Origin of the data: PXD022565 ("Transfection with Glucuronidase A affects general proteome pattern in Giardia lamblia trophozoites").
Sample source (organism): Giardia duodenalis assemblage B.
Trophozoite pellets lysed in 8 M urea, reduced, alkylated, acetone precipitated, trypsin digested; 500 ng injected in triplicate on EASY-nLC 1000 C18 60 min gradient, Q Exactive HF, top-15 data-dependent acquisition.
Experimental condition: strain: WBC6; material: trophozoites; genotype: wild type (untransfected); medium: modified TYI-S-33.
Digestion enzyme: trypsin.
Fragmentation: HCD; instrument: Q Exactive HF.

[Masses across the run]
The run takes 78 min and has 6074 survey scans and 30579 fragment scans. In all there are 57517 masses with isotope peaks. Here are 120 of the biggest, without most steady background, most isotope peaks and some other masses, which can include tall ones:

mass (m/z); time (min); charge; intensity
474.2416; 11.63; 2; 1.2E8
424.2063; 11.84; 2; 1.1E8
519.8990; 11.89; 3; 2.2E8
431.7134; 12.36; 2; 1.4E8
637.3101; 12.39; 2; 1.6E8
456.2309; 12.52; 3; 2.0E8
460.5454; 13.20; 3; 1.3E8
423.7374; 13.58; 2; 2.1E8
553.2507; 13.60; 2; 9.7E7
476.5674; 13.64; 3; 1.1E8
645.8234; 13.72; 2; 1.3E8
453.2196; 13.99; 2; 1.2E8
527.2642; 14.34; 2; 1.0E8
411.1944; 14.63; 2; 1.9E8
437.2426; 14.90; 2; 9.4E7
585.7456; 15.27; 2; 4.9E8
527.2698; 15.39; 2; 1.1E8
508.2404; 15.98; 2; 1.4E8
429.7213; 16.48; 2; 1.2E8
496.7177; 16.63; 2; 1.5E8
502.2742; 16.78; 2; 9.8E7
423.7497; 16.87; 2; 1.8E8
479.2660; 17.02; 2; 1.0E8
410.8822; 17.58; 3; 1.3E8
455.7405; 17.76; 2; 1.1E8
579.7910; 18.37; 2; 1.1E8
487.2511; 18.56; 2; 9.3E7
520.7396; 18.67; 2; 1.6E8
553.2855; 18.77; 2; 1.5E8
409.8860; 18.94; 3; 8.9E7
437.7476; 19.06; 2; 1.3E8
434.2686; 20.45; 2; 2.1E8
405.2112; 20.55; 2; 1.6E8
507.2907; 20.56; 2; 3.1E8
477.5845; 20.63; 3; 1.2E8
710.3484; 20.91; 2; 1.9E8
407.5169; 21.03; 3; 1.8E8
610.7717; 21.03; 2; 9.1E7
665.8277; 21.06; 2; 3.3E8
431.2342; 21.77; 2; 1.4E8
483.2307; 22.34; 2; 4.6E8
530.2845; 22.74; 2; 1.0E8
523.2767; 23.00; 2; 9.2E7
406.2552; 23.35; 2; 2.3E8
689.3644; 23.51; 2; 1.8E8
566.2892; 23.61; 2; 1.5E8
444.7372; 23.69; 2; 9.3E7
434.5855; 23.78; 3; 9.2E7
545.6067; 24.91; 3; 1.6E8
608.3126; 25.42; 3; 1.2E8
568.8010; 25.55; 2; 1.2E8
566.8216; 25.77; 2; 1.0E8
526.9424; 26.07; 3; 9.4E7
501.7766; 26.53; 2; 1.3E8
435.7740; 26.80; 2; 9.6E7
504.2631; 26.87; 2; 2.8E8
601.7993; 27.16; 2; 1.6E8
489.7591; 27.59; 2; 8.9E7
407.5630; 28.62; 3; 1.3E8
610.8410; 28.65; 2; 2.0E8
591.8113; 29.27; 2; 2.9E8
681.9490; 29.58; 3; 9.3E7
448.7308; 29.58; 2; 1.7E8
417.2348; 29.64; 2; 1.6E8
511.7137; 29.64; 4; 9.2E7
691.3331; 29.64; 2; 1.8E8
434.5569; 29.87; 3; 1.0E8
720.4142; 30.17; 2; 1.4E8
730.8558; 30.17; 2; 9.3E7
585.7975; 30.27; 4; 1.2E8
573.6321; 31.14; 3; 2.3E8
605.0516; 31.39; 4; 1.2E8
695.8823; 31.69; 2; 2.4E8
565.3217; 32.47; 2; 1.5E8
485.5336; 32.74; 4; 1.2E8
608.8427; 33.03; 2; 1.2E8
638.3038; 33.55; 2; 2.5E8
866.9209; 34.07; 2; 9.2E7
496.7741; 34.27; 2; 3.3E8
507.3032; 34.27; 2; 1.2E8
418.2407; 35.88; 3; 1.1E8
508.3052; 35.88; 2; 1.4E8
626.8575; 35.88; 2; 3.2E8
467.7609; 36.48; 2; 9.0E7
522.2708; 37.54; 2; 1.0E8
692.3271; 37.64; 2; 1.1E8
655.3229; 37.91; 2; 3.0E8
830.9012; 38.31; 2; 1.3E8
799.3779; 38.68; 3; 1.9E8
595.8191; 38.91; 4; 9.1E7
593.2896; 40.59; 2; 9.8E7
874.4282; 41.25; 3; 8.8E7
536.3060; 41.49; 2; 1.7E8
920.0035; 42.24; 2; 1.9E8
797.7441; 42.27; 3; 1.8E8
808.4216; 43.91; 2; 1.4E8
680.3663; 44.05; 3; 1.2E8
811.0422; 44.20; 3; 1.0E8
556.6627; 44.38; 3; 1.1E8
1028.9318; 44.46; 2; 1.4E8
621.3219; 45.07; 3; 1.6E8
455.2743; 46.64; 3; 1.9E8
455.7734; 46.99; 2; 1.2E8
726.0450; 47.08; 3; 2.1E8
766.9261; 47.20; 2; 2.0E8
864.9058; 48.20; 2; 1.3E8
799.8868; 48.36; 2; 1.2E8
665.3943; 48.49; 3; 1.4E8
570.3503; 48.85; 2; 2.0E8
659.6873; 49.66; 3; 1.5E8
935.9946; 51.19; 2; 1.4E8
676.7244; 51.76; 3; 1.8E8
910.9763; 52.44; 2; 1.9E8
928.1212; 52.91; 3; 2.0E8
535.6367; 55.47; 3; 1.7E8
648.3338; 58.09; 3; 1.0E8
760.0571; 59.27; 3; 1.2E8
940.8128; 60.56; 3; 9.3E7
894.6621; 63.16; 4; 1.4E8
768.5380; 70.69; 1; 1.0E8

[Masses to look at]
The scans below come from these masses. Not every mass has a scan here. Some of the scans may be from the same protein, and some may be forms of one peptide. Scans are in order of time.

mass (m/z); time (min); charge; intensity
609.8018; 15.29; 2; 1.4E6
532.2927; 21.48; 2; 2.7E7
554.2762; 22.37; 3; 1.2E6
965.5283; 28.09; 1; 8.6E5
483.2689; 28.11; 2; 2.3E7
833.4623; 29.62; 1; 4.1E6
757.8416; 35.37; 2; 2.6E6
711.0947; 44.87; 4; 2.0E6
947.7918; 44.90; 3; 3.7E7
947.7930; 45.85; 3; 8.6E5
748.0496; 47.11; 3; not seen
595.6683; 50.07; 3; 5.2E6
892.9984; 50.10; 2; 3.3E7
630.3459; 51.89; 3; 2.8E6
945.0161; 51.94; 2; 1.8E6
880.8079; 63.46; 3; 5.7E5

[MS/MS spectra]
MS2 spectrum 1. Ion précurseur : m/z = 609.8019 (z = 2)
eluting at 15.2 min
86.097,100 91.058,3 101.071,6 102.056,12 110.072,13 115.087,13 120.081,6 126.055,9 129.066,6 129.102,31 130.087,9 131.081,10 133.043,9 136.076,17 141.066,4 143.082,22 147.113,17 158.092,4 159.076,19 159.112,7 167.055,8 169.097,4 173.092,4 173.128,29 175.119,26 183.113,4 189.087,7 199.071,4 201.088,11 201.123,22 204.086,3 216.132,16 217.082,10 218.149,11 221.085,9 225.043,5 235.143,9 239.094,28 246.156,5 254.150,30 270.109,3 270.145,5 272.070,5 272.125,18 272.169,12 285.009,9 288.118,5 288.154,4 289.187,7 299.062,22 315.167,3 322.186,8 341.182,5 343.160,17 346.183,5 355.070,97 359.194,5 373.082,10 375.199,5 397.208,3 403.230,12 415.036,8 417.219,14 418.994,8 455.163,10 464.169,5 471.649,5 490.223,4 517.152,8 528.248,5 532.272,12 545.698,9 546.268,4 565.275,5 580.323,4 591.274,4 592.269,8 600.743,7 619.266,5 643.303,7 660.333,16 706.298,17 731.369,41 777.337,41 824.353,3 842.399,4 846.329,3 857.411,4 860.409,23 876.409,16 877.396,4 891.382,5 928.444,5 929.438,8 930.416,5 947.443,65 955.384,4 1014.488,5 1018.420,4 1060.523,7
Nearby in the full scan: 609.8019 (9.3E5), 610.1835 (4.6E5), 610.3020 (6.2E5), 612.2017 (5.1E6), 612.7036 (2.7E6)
Rank 1: ASLSEAQENAAK (near certain, 99%)
Labelled peaks:
y1	147.113
y2	218.149
y3	289.187
y4	403.230
y5	532.272
y6	660.333
y7	731.369
y8	860.409
y9	947.443
y10	1060.523
b2	159.076
b4	359.194
b9	930.416
y1-H2O	129.102
y1-NH3	130.087
y2-NH3	201.123
y6-NH3	643.303
y8-H2O	842.399
y9-H2O	929.438
y11-H2O²⁺	565.275
b2-H2O	141.066
b3-H2O	254.150
b4-H2O	341.182
a2	131.081
int(SEA-H2O)	270.109
int(SLS-H2O)	270.145
int(SEA)	288.118
int(SLS)	288.154
immonium L/I	86.097
immonium Q	101.071
immonium E	102.056
Probably mixed in: AAEAVASEDEAR/2 at m/z 609.78, with b2 143.082, y1 175.119, y2 246.156, b3 272.125, b4 343.160, y3 375.199, y4 490.223, y5 619.266, y6 706.298, y7 777.337, y8 876.409

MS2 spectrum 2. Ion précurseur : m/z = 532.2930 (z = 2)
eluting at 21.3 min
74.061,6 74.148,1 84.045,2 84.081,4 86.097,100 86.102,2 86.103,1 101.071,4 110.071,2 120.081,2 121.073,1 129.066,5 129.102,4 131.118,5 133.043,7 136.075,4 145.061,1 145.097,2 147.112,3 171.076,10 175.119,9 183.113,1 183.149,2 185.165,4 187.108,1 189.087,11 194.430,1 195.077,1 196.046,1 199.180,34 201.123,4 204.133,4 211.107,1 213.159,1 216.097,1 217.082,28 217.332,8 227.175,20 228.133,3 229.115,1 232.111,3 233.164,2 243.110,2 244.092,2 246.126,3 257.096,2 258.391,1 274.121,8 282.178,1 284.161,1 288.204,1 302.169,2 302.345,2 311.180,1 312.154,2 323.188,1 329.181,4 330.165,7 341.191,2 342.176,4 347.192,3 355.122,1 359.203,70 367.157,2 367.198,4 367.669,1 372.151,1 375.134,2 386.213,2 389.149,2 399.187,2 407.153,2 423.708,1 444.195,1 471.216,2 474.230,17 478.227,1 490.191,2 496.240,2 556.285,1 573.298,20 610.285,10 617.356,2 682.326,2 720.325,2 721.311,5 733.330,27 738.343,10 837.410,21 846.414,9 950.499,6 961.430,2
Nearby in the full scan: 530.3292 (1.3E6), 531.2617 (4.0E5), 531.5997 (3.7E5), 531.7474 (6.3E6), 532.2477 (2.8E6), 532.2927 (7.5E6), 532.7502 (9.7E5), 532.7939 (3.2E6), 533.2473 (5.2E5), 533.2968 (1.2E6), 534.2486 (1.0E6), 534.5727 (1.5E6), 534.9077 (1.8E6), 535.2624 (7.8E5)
Rank 1: ILVQNEYGK (near certain, 99%)
Labelled peaks:
y1	147.112
y2	204.133
y3	367.198
y4	496.240
y5	610.285
y6	738.343
y7	837.410
y8	950.499
b2	227.175
y1-H2O	129.102
y2-NH3	187.108
y4-H2O	478.227
y6-H2O	720.325
y6-NH3	721.311
a2	199.180
int(VQN)	342.176
int(QNE)	372.151
int(NEY)	407.153
int(VQNE)	471.216
immonium E-H2O	84.045
immonium K-NH3	84.081
immonium L/I	86.097
immonium Q	101.071
immonium Y	136.075
Probably mixed in: TDLC[+57.0215]VDPSR/2 at m/z 531.75, with y1 175.119, b2 217.082, b3 330.165, y3 359.203, y4 474.230, y5 573.298, y6 733.330, y7 846.414

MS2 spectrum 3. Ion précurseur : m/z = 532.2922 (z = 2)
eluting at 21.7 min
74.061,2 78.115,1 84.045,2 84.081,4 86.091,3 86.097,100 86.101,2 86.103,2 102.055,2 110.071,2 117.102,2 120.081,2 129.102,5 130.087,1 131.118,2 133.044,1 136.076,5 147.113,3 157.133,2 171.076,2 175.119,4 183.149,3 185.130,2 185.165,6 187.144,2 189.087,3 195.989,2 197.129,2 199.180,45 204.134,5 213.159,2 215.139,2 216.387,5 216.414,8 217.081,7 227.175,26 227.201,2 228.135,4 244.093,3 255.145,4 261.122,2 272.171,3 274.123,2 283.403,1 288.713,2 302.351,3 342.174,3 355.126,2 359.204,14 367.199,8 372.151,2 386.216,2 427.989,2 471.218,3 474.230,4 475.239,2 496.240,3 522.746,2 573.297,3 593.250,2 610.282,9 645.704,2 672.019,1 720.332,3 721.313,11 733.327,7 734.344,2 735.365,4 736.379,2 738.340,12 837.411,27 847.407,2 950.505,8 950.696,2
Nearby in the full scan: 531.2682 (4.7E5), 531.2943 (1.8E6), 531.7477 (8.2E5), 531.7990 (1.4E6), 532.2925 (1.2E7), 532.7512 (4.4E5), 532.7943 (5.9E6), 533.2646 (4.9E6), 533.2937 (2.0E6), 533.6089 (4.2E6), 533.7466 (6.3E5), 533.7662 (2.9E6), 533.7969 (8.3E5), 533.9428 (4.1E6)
The same precursor as scan 2 and at about the same time. Shared peaks include that scan's y1, y2, y3, y4, y5, y6, y7 and y8.
Rank 1: ILVQNEYGK (near certain, 99%)
Labelled peaks:
y1	147.113
y2	204.134
y3	367.199
y4	496.240
y5	610.282
y6	738.340
y7	837.411
y8	950.505
b2	227.175
y1-H2O	129.102
y1-NH3	130.087
y5-NH3	593.250
y6-H2O	720.332
y6-NH3	721.313
a2	199.180
int(LV-CO)	185.165
int(LV)	213.159
int(VQ)	228.135
int(NE)	244.093
int(QNE)	372.151
int(VQNE)	471.218
immonium E-H2O	84.045
immonium K-NH3	84.081
immonium L/I	86.097
immonium E	102.055
immonium Y	136.076
Probably mixed in: TDLC[+57.0215]VDPSR/2 at m/z 531.75, with y1 175.119, b2 217.081, y3 359.204, y4 474.230, y5 573.297, y6 733.327

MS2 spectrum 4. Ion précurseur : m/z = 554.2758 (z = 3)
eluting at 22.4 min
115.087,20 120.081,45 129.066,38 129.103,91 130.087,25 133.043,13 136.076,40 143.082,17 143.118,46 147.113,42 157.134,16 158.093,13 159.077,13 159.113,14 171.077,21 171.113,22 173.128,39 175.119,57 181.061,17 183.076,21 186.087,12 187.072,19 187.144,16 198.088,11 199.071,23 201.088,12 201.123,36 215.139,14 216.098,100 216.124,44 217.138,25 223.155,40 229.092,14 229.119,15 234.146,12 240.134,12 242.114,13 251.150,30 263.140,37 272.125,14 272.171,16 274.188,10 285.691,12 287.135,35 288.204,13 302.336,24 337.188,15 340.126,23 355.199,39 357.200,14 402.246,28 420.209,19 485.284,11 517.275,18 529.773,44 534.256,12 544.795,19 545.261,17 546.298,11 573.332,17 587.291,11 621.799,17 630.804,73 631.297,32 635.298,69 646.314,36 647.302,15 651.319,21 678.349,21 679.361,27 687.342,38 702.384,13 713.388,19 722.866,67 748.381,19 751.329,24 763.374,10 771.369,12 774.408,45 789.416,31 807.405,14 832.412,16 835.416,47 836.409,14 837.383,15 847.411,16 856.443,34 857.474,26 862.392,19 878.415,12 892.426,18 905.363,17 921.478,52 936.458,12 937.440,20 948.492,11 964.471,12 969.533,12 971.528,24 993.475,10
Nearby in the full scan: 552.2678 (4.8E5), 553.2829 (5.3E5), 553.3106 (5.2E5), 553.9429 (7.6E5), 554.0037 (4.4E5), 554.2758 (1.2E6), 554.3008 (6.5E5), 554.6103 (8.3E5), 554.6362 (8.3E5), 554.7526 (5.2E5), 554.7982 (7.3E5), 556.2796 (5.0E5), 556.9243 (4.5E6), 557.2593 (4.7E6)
Rank 1: TNAISDHFKEDQVR as its M+1 isotope (near certain, 99%)
Labelled peaks:
y1	175.119
y2	274.188
y3	402.246
y4	517.275
y5	646.314
y6	774.408
y7	921.478
y8²⁺	529.773
y9²⁺	587.291
y10²⁺	630.804
y11²⁺	687.342
y12²⁺	722.866
b2	216.098
b3	287.135
y1-NH3	158.093
y10-H2O²⁺	621.799
y13-NH3²⁺	771.369
b2-H2O	198.088
b2-NH3	199.071
int(SDH)	340.126
immonium F	120.081

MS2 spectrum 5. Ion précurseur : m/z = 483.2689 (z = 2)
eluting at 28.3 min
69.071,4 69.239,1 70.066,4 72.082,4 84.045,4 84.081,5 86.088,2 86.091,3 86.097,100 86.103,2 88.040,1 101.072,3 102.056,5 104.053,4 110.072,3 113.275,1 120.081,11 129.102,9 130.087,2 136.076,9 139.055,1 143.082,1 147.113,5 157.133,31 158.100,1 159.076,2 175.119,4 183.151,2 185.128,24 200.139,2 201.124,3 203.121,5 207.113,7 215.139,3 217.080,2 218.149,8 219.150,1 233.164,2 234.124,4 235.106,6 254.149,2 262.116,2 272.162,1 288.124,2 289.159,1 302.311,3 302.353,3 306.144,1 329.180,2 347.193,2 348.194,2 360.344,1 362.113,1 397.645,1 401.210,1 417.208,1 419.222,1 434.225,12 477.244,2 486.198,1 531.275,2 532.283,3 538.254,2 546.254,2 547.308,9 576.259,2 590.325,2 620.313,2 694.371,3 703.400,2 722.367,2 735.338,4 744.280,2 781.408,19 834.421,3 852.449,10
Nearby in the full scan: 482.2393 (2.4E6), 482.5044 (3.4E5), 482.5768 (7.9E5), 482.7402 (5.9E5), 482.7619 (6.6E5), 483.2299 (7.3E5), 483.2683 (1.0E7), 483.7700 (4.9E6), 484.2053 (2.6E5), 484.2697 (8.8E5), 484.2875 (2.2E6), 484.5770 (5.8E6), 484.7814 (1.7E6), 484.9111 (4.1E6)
Rank 1: IASFISEAK (near certain, 99%)
Labelled peaks:
y1	147.113
y2	218.149
y3	347.193
y4	434.225
y5	547.308
y6	694.371
y7	781.408
y8	852.449
b2	185.128
b3	272.162
y1-H2O	129.102
y1-NH3	130.087
y2-H2O	200.139
y2-NH3	201.124
y3-H2O	329.180
b3-H2O	254.149
a2	157.133
int(AS)	159.076
int(SF-CO)	207.113
int(SE)	217.080
int(SF)	235.106
int(ASF)	306.144
int(SFI)	348.194
immonium E-H2O	84.045
immonium K-NH3	84.081
immonium L/I	86.097
immonium E	102.056
immonium F	120.081

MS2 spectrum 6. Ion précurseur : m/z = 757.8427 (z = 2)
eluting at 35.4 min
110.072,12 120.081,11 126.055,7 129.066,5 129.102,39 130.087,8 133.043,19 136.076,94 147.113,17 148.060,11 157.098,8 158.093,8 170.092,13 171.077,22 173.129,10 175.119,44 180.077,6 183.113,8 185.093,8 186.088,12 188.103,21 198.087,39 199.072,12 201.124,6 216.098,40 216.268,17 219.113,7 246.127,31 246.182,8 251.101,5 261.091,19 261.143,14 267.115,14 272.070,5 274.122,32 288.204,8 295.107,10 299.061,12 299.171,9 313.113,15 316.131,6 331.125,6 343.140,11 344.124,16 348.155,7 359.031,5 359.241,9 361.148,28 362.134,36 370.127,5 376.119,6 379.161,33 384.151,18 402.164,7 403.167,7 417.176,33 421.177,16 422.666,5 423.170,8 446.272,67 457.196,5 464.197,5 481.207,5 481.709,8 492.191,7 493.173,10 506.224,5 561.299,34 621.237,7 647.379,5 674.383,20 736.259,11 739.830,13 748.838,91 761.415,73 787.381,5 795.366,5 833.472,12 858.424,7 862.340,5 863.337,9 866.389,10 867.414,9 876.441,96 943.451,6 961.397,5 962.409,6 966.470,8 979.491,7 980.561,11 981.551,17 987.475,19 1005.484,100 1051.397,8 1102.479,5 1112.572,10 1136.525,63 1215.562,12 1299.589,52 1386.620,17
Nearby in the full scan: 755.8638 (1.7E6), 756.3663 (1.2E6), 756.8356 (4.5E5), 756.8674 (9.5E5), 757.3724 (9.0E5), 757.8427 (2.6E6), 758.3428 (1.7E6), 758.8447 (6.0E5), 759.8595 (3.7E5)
Rank 1: QSYMEDSLDSAIR (near certain, 99%)
Labelled peaks:
y1	175.119
y2	288.204
y3	359.241
y4	446.272
y5	561.299
y6	674.383
y7	761.415
y8	876.441
y9	1005.484
y10	1136.525
y11	1299.589
y12	1386.620
b2	216.098
b3	379.161
y1-NH3	158.093
y8-H2O	858.424
y9-H2O	987.475
b2-H2O	198.087
b2-NH3	199.072
b3-H2O	361.148
b3-NH3	362.134
b4-H2O	492.191
b4-NH3	493.173
b5-H2O	621.237
b6-H2O	736.259
b9-H2O	1051.397
a2	188.103
precursor-H2O²⁺	748.838
int(SL-CO)	173.129
int(SL-H2O)	183.113
int(SL)	201.124
int(SY)	251.101
int(ME)	261.091
int(MED)	376.119
immonium Y	136.076

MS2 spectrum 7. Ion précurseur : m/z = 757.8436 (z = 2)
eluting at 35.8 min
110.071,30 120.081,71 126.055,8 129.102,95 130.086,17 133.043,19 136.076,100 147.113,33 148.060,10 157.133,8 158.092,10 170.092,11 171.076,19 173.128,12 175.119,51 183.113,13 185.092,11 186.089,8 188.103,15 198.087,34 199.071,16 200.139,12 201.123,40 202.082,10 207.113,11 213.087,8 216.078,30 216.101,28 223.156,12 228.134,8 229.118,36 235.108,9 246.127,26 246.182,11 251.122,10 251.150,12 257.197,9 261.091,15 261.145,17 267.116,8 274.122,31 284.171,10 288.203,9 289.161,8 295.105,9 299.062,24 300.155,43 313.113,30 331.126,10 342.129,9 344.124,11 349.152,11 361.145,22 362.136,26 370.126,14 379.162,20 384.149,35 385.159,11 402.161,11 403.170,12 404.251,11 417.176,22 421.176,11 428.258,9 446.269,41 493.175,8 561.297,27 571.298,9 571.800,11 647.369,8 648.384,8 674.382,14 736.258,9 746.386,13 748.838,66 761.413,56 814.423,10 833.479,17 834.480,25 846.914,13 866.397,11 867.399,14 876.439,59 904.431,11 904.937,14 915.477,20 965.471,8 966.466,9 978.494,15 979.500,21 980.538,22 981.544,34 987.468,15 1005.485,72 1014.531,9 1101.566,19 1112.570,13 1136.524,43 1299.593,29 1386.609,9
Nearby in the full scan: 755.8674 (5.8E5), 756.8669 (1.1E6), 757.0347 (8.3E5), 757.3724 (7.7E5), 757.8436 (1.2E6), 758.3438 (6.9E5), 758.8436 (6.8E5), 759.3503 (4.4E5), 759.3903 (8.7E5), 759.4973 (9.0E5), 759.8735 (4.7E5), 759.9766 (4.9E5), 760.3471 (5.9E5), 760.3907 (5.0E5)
Same precursor as scan 6 and at about the same time. Shared peaks include that scan's y5, y6, y7, y8, y9, y10, y11 and y12.
Rank 1: QSYMEDSLDSAIR (near certain, 99%)
Labelled peaks:
y1	175.119
y2	288.203
y4	446.269
y5	561.297
y6	674.382
y7	761.413
y8	876.439
y9	1005.485
y10	1136.524
y11	1299.593
y12	1386.609
b2	216.101
b3	379.162
y1-NH3	158.092
y4-H2O	428.258
y9-H2O	987.468
b2-H2O	198.087
b2-NH3	199.071
b3-H2O	361.145
b3-NH3	362.136
b4-NH3	493.175
b6-H2O	736.258
a2	188.103
precursor-H2O²⁺	748.838
immonium Y	136.076

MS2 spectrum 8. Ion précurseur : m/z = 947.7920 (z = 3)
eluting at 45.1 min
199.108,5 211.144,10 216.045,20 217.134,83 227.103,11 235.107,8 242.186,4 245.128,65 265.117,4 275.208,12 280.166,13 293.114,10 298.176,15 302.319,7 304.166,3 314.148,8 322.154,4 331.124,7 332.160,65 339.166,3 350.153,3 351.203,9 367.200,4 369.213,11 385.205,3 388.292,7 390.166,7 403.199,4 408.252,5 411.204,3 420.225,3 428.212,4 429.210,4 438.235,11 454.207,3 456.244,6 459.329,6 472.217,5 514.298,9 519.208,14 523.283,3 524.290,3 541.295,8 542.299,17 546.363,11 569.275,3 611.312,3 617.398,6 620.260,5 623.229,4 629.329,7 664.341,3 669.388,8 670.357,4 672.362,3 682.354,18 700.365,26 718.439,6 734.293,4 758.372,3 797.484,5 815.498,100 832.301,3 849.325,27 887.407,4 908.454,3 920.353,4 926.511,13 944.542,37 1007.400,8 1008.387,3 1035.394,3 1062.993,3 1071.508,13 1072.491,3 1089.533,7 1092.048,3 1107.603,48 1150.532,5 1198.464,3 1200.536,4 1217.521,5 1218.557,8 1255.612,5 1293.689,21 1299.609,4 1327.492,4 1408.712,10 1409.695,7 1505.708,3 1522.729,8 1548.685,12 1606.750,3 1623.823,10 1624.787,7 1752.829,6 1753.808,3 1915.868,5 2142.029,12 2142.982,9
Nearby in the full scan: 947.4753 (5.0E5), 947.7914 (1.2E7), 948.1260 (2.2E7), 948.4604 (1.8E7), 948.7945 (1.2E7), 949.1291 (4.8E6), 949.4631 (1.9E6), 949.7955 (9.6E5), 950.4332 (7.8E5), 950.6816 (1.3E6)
Rank 1: PFSPISAPEYETNDWYEPTASALKK (near certain, 99%)
Labelled peaks:
y2	275.208
y3	388.292
y4	459.329
y5	546.363
y6	617.398
y7	718.439
y8	815.498
y8²⁺	408.252
y9	944.542
y10	1107.603
y11	1293.689
y12	1408.712
y13	1522.729
y14	1623.823
y15	1752.829
y18	2142.029
y18²⁺	1071.508
y20²⁺	1150.532
y22²⁺	1255.612
b2	245.128
b3	332.160
b4	429.210
b5	542.299
b6	629.329
b7	700.365
b10	1089.533
b11	1218.557
b14	1548.685
y8-H2O	797.484
y13-NH3	1505.708
y14-NH3	1606.750
y18-NH3²⁺	1062.993
b3-H2O	314.148
b4-H2O	411.204
b5-H2O	524.290
b6-H2O	611.312
b7-H2O	682.354
b9-H2O	908.454
b11-H2O	1200.536
a2	217.134
a3	304.166
int(PT)	199.108
int(PI)	211.144
int(PE)	227.103
int(FS)	235.107
int(LK)	242.186
int(EY-CO)	265.117
int(SPI-H2O)	280.166
int(EY)	293.114
int(SPI)	298.176
int(TND)	331.124
int(PISA)	369.213
int(SPIS)	385.205
int(PEY)	390.166
int(PTASA)	428.212
int(PEYE)	519.208
int(PTASAL)	541.295
int(PEYET)	620.260

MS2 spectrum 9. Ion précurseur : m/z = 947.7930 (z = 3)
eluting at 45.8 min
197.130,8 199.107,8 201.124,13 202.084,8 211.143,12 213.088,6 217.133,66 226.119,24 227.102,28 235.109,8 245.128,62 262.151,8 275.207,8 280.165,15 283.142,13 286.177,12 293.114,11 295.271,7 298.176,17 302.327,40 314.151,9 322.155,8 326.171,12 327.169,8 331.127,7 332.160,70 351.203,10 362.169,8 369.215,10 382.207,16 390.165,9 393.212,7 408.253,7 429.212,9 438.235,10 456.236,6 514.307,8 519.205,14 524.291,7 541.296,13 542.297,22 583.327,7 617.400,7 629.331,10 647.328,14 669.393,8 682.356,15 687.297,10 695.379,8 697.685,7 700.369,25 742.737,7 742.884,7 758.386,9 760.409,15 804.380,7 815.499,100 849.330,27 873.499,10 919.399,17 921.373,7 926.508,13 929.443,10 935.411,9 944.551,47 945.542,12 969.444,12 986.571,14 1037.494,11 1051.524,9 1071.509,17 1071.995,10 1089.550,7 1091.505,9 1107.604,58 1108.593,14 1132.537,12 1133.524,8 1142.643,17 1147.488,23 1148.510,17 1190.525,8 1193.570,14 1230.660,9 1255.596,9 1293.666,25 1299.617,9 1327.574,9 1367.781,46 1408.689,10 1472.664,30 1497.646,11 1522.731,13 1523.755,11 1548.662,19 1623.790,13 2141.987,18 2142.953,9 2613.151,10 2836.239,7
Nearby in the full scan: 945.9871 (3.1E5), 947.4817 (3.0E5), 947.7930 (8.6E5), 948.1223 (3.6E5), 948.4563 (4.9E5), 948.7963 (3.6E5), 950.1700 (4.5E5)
Same precursor as scan 8. Shared peaks include scan 8's y10, y11, y12, y13, y14, y18, y18²⁺ and y22²⁺.
Rank 1: PFSPISAPEYETNDWYEPTASALKK (near certain, 99%)
Labelled peaks:
y2	275.207
y6	617.400
y8	815.499
y8²⁺	408.253
y9	944.551
y10	1107.604
y11	1293.666
y12	1408.689
y13	1522.731
y14	1623.790
y18	2141.987
y18²⁺	1071.509
y22²⁺	1255.596
b2	245.128
b3	332.160
b4	429.212
b5	542.297
b6	629.331
b7	700.369
b14	1548.662
b3-H2O	314.151
b5-H2O	524.291
b7-H2O	682.356
a2	217.133
int(PT)	199.107
int(IS)	201.124
int(PI)	211.143
int(PE)	227.102
int(FS)	235.109
int(SPI-H2O)	280.165
int(EY)	293.114
int(SPI)	298.176
int(TND)	331.127
int(PISA)	369.215
int(PEY)	390.165
int(PEYE)	519.205
int(PTASAL)	541.296

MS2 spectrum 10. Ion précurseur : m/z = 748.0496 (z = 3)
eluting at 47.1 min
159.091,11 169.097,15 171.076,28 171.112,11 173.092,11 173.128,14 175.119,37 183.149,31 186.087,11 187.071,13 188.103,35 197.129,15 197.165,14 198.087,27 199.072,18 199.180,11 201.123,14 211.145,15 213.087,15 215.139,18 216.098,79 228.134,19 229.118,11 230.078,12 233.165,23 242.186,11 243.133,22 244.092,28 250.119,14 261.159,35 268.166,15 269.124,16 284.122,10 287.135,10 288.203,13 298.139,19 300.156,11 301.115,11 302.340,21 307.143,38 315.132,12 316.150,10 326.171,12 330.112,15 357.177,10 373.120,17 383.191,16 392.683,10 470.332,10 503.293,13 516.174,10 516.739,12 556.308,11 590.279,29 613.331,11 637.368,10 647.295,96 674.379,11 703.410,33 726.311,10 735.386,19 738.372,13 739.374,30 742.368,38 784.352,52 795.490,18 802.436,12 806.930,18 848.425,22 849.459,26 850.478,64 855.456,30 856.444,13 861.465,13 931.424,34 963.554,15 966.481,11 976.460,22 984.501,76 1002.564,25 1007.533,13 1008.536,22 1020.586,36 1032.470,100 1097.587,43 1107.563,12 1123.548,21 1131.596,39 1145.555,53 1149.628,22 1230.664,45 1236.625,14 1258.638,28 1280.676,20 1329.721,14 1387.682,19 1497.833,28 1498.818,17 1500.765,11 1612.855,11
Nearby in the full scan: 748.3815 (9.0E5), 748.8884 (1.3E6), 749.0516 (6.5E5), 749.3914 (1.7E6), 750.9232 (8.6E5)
Rank 1: KINEAGELELITFHGPWC[+57.0215]K (near certain, 99%)
Labelled peaks:
y2	307.143
y4	590.279
y5	647.295
y6	784.352
y6²⁺	392.683
y7	931.424
y8	1032.470
y8²⁺	516.739
y9	1145.555
y10	1258.638
y11	1387.682
y12	1500.765
b2	242.186
b5	556.308
b6	613.331
b7	742.368
b8	855.456
b9	984.501
b10	1097.587
b9-H2O	966.481
int(GEL)	300.156
int(NEA)	315.132
int(INE)	357.177
immonium W	159.091
Probably mixed in: NTANDIDPAVVESLQEELRK/3 at m/z 747.72, with b2 216.098, b3 287.135, y5 674.379, y6 802.436, y9 1131.596, y10 1230.664, y13 1497.833, y14 1612.855

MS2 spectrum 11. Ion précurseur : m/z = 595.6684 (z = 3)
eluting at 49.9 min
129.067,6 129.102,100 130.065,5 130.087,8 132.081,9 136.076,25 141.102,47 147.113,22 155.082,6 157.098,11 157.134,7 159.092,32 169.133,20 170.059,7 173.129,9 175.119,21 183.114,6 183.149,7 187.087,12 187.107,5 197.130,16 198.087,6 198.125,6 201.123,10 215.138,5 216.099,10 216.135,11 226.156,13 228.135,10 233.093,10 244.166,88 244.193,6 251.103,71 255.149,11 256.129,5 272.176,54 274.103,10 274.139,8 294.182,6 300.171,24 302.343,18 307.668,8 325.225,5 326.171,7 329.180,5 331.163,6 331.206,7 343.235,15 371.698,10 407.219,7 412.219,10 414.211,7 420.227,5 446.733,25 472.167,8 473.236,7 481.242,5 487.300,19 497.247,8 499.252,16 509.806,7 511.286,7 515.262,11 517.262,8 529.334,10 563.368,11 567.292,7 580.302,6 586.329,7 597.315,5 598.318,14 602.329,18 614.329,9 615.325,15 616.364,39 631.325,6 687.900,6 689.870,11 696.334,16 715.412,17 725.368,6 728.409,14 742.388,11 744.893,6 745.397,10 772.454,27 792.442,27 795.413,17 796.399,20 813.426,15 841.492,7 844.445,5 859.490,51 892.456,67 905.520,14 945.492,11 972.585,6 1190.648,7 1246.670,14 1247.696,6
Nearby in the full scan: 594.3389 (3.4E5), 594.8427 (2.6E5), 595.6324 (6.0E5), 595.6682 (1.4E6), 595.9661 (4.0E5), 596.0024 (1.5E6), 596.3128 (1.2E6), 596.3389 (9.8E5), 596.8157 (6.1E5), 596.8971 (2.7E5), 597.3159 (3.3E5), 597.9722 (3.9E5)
Rank 1: WLNTVQALSGVSSVVPK (near certain, 99%)
Labelled peaks:
y1	147.113
y2	244.166
y3	343.235
y5	529.334
y6	616.364
y8	772.454
y9	859.490
y10	972.585
y12²⁺	586.329
b2	300.171
b3	414.211
b4	515.262
b5	614.329
b6	742.388
b7	813.426
y1-H2O	129.102
y1-NH3	130.087
y2-H2O	226.156
y3-H2O	325.225
b4-H2O	497.247
b6-NH3	725.368
b7-H2O	795.413
b7-NH3	796.399
a2	272.176
int(VSS-H2O)	256.129
int(VSS)	274.139
int(LNT)	329.180
int(SGVS)	331.163
immonium W	159.092
Probably mixed in: IWPVEFWSK/2 at m/z 596.31, with y3 420.227, y4 567.292, y5 696.334, y7 892.456

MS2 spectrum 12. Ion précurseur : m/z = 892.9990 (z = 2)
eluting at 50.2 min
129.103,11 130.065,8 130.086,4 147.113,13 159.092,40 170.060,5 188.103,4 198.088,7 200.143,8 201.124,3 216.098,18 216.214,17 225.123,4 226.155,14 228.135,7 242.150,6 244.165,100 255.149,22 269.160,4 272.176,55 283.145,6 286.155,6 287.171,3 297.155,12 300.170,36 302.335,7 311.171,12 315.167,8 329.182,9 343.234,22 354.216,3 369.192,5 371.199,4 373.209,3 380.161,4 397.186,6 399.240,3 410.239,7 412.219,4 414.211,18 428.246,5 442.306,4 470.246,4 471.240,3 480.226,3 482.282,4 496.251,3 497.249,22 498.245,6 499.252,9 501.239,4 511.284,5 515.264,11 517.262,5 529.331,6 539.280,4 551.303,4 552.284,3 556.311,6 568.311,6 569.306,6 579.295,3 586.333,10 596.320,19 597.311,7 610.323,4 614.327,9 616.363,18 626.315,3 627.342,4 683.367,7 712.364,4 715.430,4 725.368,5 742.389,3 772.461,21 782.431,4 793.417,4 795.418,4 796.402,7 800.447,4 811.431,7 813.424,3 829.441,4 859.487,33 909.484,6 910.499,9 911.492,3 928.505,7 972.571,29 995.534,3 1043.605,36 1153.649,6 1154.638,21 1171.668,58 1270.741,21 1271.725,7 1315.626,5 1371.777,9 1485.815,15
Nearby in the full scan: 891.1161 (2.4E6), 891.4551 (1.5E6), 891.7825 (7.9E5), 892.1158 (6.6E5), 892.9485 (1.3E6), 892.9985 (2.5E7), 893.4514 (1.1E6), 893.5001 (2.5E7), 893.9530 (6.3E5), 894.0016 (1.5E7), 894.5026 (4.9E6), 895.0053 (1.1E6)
Same neutral mass as scan 11, at another charge and at about the same time. Shared peaks include that scan's y2, y3, y5, y6, y8, y9, y10 and y12²⁺.
Rank 1: WLNTVQALSGVSSVVPK (near certain, 99%)
Labelled peaks:
y1	147.113
y2	244.165
y3	343.234
y4	442.306
y5	529.331
y6	616.363
y7	715.430
y8	772.461
y9	859.487
y10	972.571
y11	1043.605
y12	1171.668
y12²⁺	586.333
y13	1270.741
y14	1371.777
y15	1485.815
b2	300.170
b3	414.211
b4	515.264
b5	614.327
b6	742.389
b7	813.424
y1-H2O	129.103
y1-NH3	130.086
y2-H2O	226.155
y12-H2O	1153.649
y12-NH3	1154.638
b3-NH3	397.186
b4-H2O	497.249
b5-H2O	596.320
b5-NH3	597.311
b6-NH3	725.368
b7-H2O	795.418
b7-NH3	796.402
b8-NH3	909.484
b9-H2O	995.534
a2	272.176
int(NT-CO)	188.103
int(NT-H2O)	198.088
int(TV)	201.124
int(NT)	216.098
int(LN)	228.135
int(NTV-H2O)	297.155
int(LNT-H2O)	311.171
int(NTV)	315.167
int(LNT)	329.182
int(VSSV)	373.209
int(LNTV)	428.246
immonium W	159.092

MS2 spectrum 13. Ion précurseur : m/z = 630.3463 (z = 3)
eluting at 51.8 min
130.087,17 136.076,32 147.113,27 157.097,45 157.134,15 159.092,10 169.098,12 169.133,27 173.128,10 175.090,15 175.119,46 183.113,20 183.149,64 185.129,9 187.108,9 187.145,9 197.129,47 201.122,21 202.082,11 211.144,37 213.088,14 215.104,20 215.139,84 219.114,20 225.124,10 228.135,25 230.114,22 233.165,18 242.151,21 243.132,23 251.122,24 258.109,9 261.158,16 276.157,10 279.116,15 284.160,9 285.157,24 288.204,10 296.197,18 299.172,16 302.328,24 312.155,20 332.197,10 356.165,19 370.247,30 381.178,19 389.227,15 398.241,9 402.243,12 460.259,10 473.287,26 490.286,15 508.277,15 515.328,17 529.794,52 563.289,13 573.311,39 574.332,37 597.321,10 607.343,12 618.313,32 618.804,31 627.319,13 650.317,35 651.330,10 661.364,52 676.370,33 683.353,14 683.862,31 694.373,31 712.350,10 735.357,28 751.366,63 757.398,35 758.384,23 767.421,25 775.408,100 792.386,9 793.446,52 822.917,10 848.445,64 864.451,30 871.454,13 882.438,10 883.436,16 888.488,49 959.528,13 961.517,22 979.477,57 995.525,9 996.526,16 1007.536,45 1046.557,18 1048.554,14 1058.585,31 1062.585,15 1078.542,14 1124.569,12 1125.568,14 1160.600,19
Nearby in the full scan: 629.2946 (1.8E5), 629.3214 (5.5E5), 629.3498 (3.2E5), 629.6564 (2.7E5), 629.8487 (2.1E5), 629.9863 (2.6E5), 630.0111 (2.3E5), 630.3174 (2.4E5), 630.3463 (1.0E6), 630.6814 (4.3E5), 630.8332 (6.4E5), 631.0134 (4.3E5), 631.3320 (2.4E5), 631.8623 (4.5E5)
Rank 1: GVAGIFALNSALNSTANLR (near certain, 99%)
Labelled peaks:
y1	175.119
y2	288.204
y3	402.243
y4	473.287
y5	574.332
y6	661.364
y7	775.408
y8	888.488
y9	959.528
y10	1046.557
y11	1160.600
b2	157.097
b3	228.135
b4	285.157
b5	398.241
y7-H2O	757.398
y7-NH3	758.384
y8-NH3	871.454
a5	370.247
int(AGI)	242.151
int(ALN)	299.172
int(IFA)	332.197

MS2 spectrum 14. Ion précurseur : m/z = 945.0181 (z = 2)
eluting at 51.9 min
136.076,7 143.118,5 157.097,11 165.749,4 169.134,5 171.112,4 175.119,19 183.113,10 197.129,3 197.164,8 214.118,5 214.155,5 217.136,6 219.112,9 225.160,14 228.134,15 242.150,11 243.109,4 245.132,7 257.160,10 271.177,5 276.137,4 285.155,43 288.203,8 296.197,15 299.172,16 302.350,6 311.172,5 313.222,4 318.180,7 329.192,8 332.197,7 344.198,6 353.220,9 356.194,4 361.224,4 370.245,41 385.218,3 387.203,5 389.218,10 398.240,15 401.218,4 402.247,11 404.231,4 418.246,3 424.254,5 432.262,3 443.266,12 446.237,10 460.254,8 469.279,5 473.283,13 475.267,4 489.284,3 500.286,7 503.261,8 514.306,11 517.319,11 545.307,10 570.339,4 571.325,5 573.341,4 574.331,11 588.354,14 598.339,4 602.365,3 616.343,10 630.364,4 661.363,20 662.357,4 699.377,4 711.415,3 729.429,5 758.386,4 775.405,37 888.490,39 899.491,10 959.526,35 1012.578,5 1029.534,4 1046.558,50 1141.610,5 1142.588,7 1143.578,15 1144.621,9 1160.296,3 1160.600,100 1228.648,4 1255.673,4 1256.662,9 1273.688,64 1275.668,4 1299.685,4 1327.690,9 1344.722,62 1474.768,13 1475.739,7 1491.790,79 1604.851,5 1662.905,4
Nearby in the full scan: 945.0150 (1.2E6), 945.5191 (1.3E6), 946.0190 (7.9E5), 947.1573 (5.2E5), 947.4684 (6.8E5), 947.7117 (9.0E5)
Same neutral mass as scan 13, in a different charge state and at about the same time. The peaks in common include scan 13's y4, y5, y6, y7, y8, y9, y10 and y11.
Rank 1: GVAGIFALNSALNSTANLR (near certain, 99%)
Labelled peaks:
y1	175.119
y2	288.203
y3	402.247
y4	473.283
y5	574.331
y6	661.363
y7	775.405
y8	888.490
y9	959.526
y10	1046.558
y11	1160.600
y12	1273.688
y13	1344.722
y14	1491.790
b2	157.097
b3	228.134
b4	285.155
b5	398.240
b6	545.307
b7	616.343
b8	729.429
y2-NH3	271.177
y3-NH3	385.218
y10-NH3	1029.534
y11-H2O	1142.588
y11-NH3	1143.578
y12-H2O	1255.673
y12-NH3	1256.662
y13-NH3	1327.690
y14-NH3	1474.768
b7-H2O	598.339
b8-H2O	711.415
a4	257.160
a5	370.245
a7	588.354
int(VA-CO)	143.118
int(VA)	171.112
int(FA)	219.112
int(AGI)	242.150
int(ALN)	299.172
int(GIF)	318.180
int(IFA)	332.197
int(AGIF)	389.218
int(FALN)	446.237

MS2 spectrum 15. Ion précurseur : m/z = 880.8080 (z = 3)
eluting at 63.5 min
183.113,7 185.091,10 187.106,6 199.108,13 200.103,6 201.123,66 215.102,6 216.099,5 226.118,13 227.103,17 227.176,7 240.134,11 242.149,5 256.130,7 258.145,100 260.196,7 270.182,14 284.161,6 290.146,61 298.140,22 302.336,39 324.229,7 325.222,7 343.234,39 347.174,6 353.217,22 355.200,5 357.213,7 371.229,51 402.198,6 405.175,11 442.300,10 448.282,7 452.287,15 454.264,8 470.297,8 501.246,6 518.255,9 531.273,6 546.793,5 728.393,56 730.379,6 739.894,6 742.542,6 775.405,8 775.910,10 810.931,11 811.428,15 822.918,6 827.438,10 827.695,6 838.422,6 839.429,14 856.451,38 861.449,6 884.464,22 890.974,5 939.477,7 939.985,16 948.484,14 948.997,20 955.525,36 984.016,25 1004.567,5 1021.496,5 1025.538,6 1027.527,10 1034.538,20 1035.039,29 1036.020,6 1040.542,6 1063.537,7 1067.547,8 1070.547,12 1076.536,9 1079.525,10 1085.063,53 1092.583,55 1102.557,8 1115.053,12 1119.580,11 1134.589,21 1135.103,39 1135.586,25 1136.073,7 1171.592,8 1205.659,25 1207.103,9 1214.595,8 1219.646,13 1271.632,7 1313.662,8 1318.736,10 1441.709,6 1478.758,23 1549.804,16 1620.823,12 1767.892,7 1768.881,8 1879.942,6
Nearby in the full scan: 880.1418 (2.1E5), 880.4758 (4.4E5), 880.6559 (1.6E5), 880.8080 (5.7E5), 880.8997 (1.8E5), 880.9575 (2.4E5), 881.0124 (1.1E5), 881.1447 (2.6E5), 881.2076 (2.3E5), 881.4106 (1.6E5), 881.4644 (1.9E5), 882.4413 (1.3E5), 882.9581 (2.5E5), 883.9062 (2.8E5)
Rank 1: unidentified

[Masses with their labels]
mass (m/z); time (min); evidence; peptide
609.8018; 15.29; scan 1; ASLSEAQENAAK
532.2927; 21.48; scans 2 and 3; ILVQNEYGK
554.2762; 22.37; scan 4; TNAISDHFKEDQVR as its M+1 isotope
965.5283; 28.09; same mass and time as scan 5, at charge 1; IASFISEAK
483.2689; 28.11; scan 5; IASFISEAK
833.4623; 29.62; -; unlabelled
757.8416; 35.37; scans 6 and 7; QSYMEDSLDSAIR
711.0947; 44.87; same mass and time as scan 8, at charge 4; PFSPISAPEYETNDWYEPTASALKK
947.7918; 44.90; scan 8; PFSPISAPEYETNDWYEPTASALKK
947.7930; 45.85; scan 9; PFSPISAPEYETNDWYEPTASALKK
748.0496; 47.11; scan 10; KINEAGELELITFHGPWC[+57.0215]K
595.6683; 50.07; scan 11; WLNTVQALSGVSSVVPK
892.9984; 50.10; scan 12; WLNTVQALSGVSSVVPK
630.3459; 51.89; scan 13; GVAGIFALNSALNSTANLR
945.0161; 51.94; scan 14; GVAGIFALNSALNSTANLR
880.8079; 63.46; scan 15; unlabelled